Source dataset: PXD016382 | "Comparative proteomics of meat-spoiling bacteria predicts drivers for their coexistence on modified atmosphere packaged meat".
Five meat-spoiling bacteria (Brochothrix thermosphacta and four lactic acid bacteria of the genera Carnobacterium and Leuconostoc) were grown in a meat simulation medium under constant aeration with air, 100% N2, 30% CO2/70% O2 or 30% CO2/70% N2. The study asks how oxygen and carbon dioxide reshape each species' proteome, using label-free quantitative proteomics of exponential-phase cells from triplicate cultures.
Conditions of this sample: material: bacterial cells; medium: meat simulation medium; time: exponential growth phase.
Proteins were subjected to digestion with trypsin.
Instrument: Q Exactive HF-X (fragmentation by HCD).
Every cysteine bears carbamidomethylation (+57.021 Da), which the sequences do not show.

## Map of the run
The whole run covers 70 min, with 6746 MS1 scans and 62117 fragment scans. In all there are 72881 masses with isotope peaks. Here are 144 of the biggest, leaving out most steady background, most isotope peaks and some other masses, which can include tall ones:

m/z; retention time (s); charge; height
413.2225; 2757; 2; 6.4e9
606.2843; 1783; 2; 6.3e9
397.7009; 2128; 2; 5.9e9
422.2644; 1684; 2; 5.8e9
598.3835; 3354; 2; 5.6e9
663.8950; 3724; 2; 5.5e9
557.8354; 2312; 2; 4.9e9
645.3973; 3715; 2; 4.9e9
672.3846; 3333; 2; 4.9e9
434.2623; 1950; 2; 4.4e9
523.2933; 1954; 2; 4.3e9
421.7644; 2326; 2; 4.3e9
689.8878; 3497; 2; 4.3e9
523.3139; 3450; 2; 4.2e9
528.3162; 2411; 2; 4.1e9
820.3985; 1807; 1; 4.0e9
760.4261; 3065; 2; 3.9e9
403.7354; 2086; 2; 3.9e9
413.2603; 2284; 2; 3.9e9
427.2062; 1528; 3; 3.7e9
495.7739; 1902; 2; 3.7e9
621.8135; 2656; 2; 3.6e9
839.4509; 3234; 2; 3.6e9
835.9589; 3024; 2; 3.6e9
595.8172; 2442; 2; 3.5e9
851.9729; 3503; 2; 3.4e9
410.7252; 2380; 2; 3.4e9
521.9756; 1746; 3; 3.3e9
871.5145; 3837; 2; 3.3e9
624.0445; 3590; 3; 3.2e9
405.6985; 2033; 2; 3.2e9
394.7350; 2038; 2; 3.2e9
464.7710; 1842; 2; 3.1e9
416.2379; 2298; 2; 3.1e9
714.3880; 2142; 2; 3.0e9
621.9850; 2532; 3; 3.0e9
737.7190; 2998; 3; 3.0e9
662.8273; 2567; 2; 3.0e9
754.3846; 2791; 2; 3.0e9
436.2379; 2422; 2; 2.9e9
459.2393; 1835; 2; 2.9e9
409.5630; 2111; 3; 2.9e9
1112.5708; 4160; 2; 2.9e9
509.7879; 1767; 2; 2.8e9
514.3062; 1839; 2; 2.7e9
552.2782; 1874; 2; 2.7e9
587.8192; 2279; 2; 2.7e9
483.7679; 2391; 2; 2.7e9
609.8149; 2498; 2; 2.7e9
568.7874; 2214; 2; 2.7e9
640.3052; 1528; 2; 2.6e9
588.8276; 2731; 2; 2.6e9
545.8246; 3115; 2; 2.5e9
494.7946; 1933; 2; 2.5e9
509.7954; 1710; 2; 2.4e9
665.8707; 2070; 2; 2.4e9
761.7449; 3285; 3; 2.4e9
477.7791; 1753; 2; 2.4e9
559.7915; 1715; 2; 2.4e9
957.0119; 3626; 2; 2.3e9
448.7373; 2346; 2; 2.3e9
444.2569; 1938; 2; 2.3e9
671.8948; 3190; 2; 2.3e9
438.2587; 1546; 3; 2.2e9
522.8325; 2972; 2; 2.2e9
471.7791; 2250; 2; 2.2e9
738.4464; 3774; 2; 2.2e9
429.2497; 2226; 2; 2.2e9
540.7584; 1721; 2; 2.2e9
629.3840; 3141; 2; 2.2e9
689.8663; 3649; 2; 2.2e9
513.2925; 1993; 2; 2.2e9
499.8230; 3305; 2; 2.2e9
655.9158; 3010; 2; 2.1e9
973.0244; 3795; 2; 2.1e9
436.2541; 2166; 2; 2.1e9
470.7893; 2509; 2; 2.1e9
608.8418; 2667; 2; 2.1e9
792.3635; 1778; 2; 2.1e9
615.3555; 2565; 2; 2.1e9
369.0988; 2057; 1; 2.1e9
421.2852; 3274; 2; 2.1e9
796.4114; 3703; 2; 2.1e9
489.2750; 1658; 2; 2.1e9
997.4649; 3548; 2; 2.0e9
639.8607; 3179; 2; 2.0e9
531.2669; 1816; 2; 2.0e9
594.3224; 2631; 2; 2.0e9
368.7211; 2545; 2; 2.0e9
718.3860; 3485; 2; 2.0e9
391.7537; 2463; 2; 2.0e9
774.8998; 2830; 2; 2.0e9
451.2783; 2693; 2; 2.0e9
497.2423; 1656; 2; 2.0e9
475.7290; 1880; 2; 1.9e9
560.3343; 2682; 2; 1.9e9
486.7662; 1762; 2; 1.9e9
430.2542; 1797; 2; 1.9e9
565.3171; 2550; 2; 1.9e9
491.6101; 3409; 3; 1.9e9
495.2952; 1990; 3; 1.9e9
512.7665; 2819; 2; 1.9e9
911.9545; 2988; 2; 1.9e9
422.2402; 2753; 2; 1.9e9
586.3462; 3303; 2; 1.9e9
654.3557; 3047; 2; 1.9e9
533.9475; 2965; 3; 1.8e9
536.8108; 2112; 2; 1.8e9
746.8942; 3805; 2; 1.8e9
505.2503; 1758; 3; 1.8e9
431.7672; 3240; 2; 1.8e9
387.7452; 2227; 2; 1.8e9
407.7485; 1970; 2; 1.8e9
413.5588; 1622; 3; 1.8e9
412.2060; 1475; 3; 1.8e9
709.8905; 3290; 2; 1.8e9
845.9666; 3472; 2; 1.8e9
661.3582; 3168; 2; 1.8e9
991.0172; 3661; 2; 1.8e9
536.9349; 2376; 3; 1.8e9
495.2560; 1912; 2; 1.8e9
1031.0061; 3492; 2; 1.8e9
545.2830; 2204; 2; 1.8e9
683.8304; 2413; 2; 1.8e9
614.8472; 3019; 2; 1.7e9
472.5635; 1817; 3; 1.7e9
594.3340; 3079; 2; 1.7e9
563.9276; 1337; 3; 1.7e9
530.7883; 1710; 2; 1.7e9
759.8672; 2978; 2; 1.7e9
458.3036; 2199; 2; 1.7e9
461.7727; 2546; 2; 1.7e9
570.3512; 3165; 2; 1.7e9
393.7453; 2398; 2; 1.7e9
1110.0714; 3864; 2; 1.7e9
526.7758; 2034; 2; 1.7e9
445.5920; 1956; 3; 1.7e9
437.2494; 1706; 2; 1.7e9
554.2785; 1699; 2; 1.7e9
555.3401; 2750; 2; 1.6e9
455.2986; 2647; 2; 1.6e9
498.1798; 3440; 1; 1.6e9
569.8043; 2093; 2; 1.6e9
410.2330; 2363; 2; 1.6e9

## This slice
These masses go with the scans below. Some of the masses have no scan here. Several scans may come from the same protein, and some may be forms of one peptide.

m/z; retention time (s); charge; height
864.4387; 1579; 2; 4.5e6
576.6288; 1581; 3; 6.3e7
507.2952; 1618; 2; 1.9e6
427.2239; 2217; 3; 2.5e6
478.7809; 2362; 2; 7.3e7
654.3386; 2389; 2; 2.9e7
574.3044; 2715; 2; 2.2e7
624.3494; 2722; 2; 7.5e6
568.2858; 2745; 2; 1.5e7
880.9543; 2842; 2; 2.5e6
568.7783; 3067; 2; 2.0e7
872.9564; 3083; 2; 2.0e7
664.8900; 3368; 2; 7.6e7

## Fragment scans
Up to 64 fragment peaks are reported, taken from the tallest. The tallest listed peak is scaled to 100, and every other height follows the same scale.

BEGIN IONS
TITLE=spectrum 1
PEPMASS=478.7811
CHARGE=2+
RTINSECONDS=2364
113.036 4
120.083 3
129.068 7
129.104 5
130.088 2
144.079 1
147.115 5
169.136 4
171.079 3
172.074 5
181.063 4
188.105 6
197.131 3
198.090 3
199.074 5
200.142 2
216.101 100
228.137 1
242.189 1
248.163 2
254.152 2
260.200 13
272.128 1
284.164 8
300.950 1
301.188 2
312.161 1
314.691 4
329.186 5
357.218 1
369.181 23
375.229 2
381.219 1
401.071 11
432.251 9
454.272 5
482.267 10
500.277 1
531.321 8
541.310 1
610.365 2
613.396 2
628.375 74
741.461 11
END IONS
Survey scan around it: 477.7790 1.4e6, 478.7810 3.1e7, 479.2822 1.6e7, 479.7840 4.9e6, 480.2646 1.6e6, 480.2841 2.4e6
Proposed peptides:
#1 TNIPVGDIK	0.99
Source protein: ATP-dependent Clp protease ATP-binding subunit (CKN69_08040, A0A5F0MEA2)
Labelled peaks:
216.101 → b2
628.375 → y6
369.181 → internal PVGD
260.200 → y2
741.461 → y7
482.267 → internal PVGDI
432.251 → y4
531.321 → y5
188.105 → a2
147.115 → y1
329.186 → b3
199.074 → b2-NH3
129.104 → y1-H2O
169.136 → internal PV-CO
314.691 → y6(2+)
198.090 → b2-H2O
197.131 → internal PV
610.365 → y6-H2O
200.142 → internal NI-CO
130.088 → y1-NH3
301.188 → a3
254.152 → internal PVG
375.229 → y3
242.189 → y2-H2O
312.161 → b3-NH3
228.137 → internal NI
272.128 → internal VGD
357.218 → y3-H2O

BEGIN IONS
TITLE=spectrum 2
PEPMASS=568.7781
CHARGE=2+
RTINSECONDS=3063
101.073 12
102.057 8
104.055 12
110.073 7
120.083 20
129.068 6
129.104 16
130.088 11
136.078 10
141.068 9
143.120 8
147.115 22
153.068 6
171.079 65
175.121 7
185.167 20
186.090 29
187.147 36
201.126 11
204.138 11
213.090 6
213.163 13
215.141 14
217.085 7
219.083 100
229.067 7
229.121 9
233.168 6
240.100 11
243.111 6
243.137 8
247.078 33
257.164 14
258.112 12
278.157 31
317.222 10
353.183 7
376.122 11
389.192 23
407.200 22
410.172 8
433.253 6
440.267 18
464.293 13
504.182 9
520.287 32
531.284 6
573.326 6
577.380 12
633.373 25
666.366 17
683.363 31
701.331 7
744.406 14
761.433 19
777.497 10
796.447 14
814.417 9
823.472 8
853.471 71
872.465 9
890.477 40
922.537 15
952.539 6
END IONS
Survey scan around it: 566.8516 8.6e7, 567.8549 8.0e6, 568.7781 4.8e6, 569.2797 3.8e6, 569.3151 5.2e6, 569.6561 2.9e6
Proposed peptides:
#1 DMEQIIEMK	0.99
Source protein: ATP-dependent Clp protease ATP-binding subunit (CKN69_08040, A0A5F0MEA2)
Labelled peaks:
219.083 → a2
890.477 → y7
247.078 → b2
520.287 → y4
278.157 → y2
633.373 → y5
389.192 → y3-H2O
407.200 → y3
147.115 → y1
761.433 → y6
129.104 → y1-H2O
744.406 → y6-NH3
101.073 → immonium Q
104.055 → immonium M
376.122 → b3
130.088 → y1-NH3
504.182 → b4
872.465 → y7-H2O
102.057 → immonium E
229.067 → b2-H2O
Likely interfering peptide: GGAVGLITYMR [z=2] - y1 175.121, b3 186.090, y5 683.363, y6 796.447, y7 853.471, y8 952.539

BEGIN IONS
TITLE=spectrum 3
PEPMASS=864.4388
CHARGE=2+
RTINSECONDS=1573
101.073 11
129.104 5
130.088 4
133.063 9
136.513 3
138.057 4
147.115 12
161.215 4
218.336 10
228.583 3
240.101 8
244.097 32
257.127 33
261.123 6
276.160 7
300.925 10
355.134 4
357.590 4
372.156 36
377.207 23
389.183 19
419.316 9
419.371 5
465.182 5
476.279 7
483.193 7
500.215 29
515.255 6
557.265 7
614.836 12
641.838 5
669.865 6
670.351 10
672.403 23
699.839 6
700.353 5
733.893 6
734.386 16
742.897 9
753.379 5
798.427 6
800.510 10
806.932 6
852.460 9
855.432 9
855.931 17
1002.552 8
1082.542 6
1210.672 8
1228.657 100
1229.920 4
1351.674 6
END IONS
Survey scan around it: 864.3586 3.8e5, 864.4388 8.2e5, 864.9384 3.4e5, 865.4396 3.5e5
Proposed peptides:
#1 DQQQPESDKPVVTEK	0.99
Source protein: ATP-dependent Clp protease ATP-binding subunit (CKN69_08040, A0A5F0MEA2)
Labelled peaks:
1228.657 → y11
372.156 → b3
257.127 → internal QQ
244.097 → b2
500.215 → b4
672.403 → y6
377.207 → y3
855.931 → prec-NH3(2+)
734.386 → y13-NH3(2+)
147.115 → y1
614.836 → y11(2+)
101.073 → immonium Q
670.351 → y12-NH3(2+)
800.510 → y7
742.897 → y13(2+)
855.432 → prec-H2O(2+)
1002.552 → y9
483.193 → b4-NH3
476.279 → y4
557.265 → internal PESDK
276.160 → y2
733.893 → y13-H2O(2+)
806.932 → y14(2+)
1351.674 → b12
669.865 → y12-H2O(2+)
129.104 → y1-H2O
130.088 → y1-NH3
355.134 → b3-NH3

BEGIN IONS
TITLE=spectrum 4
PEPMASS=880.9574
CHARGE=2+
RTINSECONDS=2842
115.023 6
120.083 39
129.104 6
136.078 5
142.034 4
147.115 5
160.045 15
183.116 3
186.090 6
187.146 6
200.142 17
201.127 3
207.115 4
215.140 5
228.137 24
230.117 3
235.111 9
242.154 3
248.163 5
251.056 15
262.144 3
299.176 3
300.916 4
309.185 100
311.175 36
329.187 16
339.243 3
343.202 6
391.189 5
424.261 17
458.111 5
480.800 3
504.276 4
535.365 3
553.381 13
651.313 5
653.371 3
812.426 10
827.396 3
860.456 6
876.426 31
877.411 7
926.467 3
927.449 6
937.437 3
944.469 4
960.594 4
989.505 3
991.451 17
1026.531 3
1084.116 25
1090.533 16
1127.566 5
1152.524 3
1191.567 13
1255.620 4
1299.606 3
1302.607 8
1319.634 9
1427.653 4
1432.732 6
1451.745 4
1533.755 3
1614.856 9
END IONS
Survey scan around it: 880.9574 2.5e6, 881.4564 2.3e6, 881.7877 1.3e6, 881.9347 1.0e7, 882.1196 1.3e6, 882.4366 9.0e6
Proposed peptides:
#1 NLTIQTVDPQM(ox)IEDK	0.99
Source protein: ATP-dependent Clp protease ATP-binding subunit (CKN69_08040, A0A5F0MEA2)
Labelled peaks:
311.175 → b3-H2O
876.426 → y7
228.137 → b2
200.142 → a2
424.261 → b4-H2O
991.451 → y8
1090.533 → y9
329.187 → b3
1191.567 → y10
812.426 → y7-CH4SO
1319.634 → y11
1302.607 → y11-NH3
927.449 → y8-CH4SO
129.104 → y1-H2O
1432.732 → y12
343.202 → internal TIQ
147.115 → y1
651.313 → y5
391.189 → y3
504.276 → y4
262.144 → y2
1533.755 → y13
653.371 → b6-H2O
1026.531 → y9-CH4SO

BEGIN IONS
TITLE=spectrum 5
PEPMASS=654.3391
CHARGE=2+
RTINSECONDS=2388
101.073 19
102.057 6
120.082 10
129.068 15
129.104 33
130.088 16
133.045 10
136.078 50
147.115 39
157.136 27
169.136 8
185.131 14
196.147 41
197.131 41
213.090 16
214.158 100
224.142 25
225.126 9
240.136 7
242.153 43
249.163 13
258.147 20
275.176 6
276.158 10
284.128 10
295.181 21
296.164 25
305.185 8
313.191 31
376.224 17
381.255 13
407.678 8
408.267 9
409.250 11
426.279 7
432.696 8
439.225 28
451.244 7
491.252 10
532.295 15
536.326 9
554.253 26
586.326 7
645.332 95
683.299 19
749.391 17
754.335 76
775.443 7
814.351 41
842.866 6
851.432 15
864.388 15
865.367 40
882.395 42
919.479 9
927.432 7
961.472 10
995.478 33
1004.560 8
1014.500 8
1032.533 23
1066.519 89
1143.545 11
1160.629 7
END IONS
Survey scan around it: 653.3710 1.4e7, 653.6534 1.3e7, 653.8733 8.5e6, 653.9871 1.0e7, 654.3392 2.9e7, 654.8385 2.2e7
Proposed peptides:
#1 QIALQAEDYEK	0.99
Source protein: ATP-dependent Clp protease ATP-binding subunit (CKN69_08040, A0A5F0MEA2)
Labelled peaks:
214.158 → a2
645.332 → prec-H2O(2+)
1066.519 → y9
754.335 → y6
136.078 → immonium Y
242.153 → b2
882.395 → y7
865.367 → y7-NH3
147.115 → y1
995.478 → y8
129.104 → y1-H2O
313.191 → b3
439.225 → y3
157.136 → internal IA-CO
554.253 → y4
296.164 → b3-NH3
224.142 → b2-H2O
295.181 → b3-H2O
258.147 → y2-H2O
101.073 → a1
683.299 → y5
130.088 → y1-NH3
851.432 → b8-H2O
864.388 → y7-H2O
185.131 → internal IA
409.250 → b4-NH3
1143.545 → b10-H2O
276.158 → y2
408.267 → b4-H2O
536.326 → b5-H2O
225.126 → b2-NH3
432.696 → y7-H2O(2+)
1014.500 → b9-H2O
426.279 → b4
102.057 → immonium E

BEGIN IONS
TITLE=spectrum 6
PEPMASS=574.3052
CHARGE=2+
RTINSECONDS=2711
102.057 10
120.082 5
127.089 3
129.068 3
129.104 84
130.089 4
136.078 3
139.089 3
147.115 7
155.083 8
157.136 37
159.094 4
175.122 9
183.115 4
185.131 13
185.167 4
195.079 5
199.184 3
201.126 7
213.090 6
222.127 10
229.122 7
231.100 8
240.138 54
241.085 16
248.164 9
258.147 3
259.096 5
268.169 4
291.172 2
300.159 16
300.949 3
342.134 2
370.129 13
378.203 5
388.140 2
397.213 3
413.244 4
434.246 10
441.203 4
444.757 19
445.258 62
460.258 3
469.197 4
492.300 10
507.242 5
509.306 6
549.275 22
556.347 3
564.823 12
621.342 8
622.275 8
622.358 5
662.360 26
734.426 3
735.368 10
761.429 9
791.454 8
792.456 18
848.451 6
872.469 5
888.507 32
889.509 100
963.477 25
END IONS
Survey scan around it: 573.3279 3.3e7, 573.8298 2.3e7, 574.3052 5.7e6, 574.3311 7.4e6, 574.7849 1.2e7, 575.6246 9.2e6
Proposed peptides:
#1 AIDLLDESGSK	0.99
Source protein: ATP-dependent Clp protease ATP-binding subunit (CKN69_08040, A0A5F0MEA2)
Labelled peaks:
129.104 → y1-H2O
157.136 → a2
963.477 → y9
300.159 → b3
185.131 → b2
102.057 → immonium E
735.368 → y7
622.275 → y6
147.115 → y1
848.451 → y8
378.203 → y4
507.242 → y5
130.089 → y1-NH3
413.244 → b4
291.172 → y3
Likely interfering peptide: EEEVIDWTK [z=2] - y2 248.164, b2 259.096, b3 388.140, y3 434.246, y4 549.275, y5 662.360, y6 761.429

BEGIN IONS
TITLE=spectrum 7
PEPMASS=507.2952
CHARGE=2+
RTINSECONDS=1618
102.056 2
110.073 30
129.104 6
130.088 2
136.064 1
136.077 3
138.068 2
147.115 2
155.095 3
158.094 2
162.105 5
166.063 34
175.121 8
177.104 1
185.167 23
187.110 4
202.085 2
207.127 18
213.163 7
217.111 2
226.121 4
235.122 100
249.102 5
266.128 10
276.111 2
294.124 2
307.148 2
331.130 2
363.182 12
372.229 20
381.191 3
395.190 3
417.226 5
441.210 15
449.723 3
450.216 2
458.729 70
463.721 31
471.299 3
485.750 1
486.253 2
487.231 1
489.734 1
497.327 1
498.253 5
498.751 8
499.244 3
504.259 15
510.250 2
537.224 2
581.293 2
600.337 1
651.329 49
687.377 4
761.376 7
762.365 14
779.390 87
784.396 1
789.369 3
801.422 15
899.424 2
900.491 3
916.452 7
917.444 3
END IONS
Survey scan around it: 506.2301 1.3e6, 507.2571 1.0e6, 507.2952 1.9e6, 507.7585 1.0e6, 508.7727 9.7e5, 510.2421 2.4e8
Proposed peptides:
#1 IVNSEVPQK	0.90
Source protein: ATP-dependent Clp protease ATP-binding subunit (CKN69_08040, A0A5F0MEA2)
Labelled peaks:
185.167 → a2
372.229 → y3
801.422 → y7
213.163 → b2
129.104 → y1-H2O
687.377 → y6
900.491 → y8
471.299 → y4
147.115 → y1
102.056 → immonium E
130.088 → y1-NH3
784.396 → y7-NH3

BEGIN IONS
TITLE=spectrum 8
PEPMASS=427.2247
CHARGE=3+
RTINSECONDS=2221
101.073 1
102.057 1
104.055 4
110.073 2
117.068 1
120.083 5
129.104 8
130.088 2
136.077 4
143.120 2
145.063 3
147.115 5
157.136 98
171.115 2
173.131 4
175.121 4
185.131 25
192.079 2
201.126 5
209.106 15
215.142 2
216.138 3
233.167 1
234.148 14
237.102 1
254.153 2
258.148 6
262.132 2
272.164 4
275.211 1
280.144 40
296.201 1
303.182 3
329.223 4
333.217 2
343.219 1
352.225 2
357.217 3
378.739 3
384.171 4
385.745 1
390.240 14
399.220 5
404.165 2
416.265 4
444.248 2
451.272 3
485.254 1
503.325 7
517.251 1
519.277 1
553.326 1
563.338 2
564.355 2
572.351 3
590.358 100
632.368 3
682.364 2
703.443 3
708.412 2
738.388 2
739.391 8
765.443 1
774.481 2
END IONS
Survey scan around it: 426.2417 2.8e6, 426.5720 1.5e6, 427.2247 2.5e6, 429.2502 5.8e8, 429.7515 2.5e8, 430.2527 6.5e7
Proposed peptides:
#1 M(ox)QQLMDELKK	0.85
#2 none of these	0.15
Source protein: ATP-dependent Clp protease ATP-binding subunit (CKN69_08040, A0A5F0MEA2)
Labelled peaks:
129.104 → y1-H2O
147.115 → y1
104.055 → immonium M
632.368 → y5
130.088 → y1-NH3
404.165 → b3
101.073 → immonium Q
517.251 → b4
275.211 → y2
102.057 → immonium E

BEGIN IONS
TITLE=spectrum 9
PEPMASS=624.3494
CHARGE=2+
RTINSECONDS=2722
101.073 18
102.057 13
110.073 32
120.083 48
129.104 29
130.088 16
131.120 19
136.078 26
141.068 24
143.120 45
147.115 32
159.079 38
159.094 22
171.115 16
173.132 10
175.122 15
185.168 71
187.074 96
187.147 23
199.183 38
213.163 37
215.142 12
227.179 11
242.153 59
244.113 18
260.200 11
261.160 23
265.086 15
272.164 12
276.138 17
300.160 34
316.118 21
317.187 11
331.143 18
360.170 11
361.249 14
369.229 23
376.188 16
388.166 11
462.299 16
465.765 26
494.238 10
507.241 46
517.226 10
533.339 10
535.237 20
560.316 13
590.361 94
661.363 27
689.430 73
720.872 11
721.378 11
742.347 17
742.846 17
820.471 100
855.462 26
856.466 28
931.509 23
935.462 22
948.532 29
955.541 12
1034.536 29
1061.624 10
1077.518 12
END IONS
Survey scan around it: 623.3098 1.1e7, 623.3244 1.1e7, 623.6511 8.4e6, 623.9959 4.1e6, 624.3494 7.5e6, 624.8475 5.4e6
Proposed peptides:
#1 GELQMVGATTLK	0.90
Source protein: ATP-dependent Clp protease ATP-binding subunit (CKN69_08040, A0A5F0MEA2)
Labelled peaks:
820.471 → y8
187.074 → b2
590.361 → y6
689.430 → y7
159.079 → a2
300.160 → b3
147.115 → y1
948.532 → y9
129.104 → y1-H2O
465.765 → y9-H2O(2+)
931.509 → y9-NH3
101.073 → immonium Q
130.088 → y1-NH3
462.299 → y4
361.249 → y3
102.057 → immonium E
272.164 → a3
260.200 → y2
533.339 → y5
1061.624 → y10

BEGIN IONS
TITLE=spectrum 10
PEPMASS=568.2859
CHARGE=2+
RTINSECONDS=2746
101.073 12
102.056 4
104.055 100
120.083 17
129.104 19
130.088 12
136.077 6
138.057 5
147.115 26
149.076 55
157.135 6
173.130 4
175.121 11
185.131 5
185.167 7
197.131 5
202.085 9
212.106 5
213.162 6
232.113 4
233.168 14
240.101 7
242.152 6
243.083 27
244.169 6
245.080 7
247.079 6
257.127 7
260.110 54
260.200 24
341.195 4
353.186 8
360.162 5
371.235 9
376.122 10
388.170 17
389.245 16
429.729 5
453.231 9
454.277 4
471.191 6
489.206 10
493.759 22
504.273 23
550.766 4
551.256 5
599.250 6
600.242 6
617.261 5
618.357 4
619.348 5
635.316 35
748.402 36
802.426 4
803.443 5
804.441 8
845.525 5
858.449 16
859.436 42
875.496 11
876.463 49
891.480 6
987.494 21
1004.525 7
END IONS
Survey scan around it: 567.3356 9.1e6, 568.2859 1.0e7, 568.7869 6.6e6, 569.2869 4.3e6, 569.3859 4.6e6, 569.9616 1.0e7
Proposed peptides:
#1 MQQLMDELK	0.99
Source protein: ATP-dependent Clp protease ATP-binding subunit (CKN69_08040, A0A5F0MEA2)
Labelled peaks:
104.055 → immonium M
260.110 → b2
876.463 → y7
859.436 → y7-NH3
748.402 → y6
635.316 → y5
243.083 → b2-NH3
147.115 → y1
260.200 → y2
504.273 → y4
493.759 → y8-H2O(2+)
987.494 → y8-NH3
129.104 → y1-H2O
388.170 → b3
389.245 → y3
858.449 → y7-H2O
130.088 → y1-NH3
101.073 → immonium Q
376.122 → internal MDE
489.206 → internal LMDE
371.235 → y3-H2O
245.080 → internal DE
1004.525 → y8
257.127 → internal QQ
247.079 → internal MD
242.152 → internal QL
429.729 → y7-H2O(2+)
360.162 → internal LMD
102.056 → immonium E
232.113 → a2

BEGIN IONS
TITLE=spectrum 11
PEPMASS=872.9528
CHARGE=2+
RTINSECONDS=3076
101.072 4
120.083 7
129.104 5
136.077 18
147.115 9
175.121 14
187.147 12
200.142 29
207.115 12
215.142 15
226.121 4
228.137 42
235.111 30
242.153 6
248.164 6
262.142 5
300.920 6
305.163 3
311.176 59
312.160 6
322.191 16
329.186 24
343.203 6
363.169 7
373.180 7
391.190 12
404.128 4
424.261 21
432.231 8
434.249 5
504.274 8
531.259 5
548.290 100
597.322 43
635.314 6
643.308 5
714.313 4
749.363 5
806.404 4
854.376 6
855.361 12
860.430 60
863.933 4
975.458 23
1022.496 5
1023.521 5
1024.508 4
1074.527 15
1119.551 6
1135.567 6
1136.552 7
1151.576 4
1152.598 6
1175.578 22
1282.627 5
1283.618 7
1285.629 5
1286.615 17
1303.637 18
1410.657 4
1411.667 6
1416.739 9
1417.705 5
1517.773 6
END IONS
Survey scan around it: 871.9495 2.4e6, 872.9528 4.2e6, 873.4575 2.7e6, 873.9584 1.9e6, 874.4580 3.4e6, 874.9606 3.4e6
Relative to scan 4, this peptide measures about 16.01 Da lighter. Shared peaks include scan 4's b2, b3, y1, y2, y3 and y4. Moved by the same mass: scan 4's y5 to 635.314, y7 to 860.430, y8 to 975.458, y9 to 1074.527, y10 to 1175.578.
Proposed peptides:
#1 NLTIQTVDPQMIEDK	0.99
Source protein: ATP-dependent Clp protease ATP-binding subunit (CKN69_08040, A0A5F0MEA2)
Labelled peaks:
860.430 → y7
311.176 → b3-H2O
228.137 → b2
200.142 → a2
329.186 → b3
975.458 → y8
1175.578 → y10
424.261 → b4-H2O
1303.637 → y11
1286.615 → y11-NH3
215.142 → internal LT
1074.527 → y9
187.147 → internal LT-CO
391.190 → y3
147.115 → y1
504.274 → y4
373.180 → y3-H2O
343.203 → internal TIQ
312.160 → b3-NH3
635.314 → y5
242.153 → internal IQ
1517.773 → y13
1285.629 → y11-H2O
129.104 → y1-H2O
262.142 → y2
101.072 → immonium Q
226.121 → internal PQ

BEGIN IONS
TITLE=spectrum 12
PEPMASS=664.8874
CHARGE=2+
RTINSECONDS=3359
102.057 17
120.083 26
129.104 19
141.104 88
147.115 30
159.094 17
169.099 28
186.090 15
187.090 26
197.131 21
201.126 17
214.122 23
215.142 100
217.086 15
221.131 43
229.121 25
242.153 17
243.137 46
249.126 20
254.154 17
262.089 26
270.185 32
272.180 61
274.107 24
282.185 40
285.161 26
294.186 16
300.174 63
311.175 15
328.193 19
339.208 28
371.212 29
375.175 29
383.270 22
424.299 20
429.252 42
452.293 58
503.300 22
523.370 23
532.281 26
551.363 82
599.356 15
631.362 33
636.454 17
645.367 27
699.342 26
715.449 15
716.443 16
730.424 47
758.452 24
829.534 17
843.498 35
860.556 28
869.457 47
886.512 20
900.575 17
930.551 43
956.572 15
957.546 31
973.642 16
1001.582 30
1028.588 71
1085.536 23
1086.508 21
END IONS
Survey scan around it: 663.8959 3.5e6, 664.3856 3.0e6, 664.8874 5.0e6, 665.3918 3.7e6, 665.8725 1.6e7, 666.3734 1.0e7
Proposed peptides:
#1 LDVASLVQGTGIR	0.95
Source protein: ATP-dependent Clp protease ATP-binding subunit (CKN69_08040, A0A5F0MEA2)
Labelled peaks:
730.424 → y7
930.551 → y9
429.252 → y4-NH3
843.498 → y8
631.362 → y6
1001.582 → y10
229.121 → b2
503.300 → y5
328.193 → b3
201.126 → a2
599.356 → b6
Likely interfering peptide: LWAAQLINAAEK [z=2] - y1 147.115, b2 300.174, b3 371.212, y5 532.281, y6 645.367, y7 758.452, y8 886.512, y9 957.546, y10 1028.588

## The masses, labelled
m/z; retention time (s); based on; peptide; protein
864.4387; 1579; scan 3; DQQQPESDKPVVTEK; ATP-dependent Clp protease ATP-binding subunit (A0A5F0MEA2)
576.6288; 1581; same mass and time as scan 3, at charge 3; DQQQPESDKPVVTEK; ATP-dependent Clp protease ATP-binding subunit (A0A5F0MEA2)
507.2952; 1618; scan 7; IVNSEVPQK; ATP-dependent Clp protease ATP-binding subunit (A0A5F0MEA2)
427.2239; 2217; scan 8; M(ox)QQLMDELKK; ATP-dependent Clp protease ATP-binding subunit (A0A5F0MEA2)
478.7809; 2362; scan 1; TNIPVGDIK; ATP-dependent Clp protease ATP-binding subunit (A0A5F0MEA2)
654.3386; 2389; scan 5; QIALQAEDYEK; ATP-dependent Clp protease ATP-binding subunit (A0A5F0MEA2)
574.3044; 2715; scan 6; AIDLLDESGSK; ATP-dependent Clp protease ATP-binding subunit (A0A5F0MEA2)
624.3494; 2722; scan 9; GELQMVGATTLK; ATP-dependent Clp protease ATP-binding subunit (A0A5F0MEA2)
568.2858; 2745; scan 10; MQQLMDELK; ATP-dependent Clp protease ATP-binding subunit (A0A5F0MEA2)
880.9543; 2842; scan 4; NLTIQTVDPQM(ox)IEDK; ATP-dependent Clp protease ATP-binding subunit (A0A5F0MEA2)
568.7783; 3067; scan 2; DMEQIIEMK; ATP-dependent Clp protease ATP-binding subunit (A0A5F0MEA2)
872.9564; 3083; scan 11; NLTIQTVDPQMIEDK; ATP-dependent Clp protease ATP-binding subunit (A0A5F0MEA2)
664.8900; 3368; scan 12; LDVASLVQGTGIR; ATP-dependent Clp protease ATP-binding subunit (A0A5F0MEA2)

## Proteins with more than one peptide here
- Scans 1, 2, 3, 4, 5, 6, 7, 8, 9, 10, 11 and 12: 11 peptides of ATP-dependent Clp protease ATP-binding subunit (CKN69_08040, A0A5F0MEA2). These scans cover residues 163-171, 180-192, 199-208, 245-256, 328-338, 340-354, 363-373 and 389-421 of its 743 residues.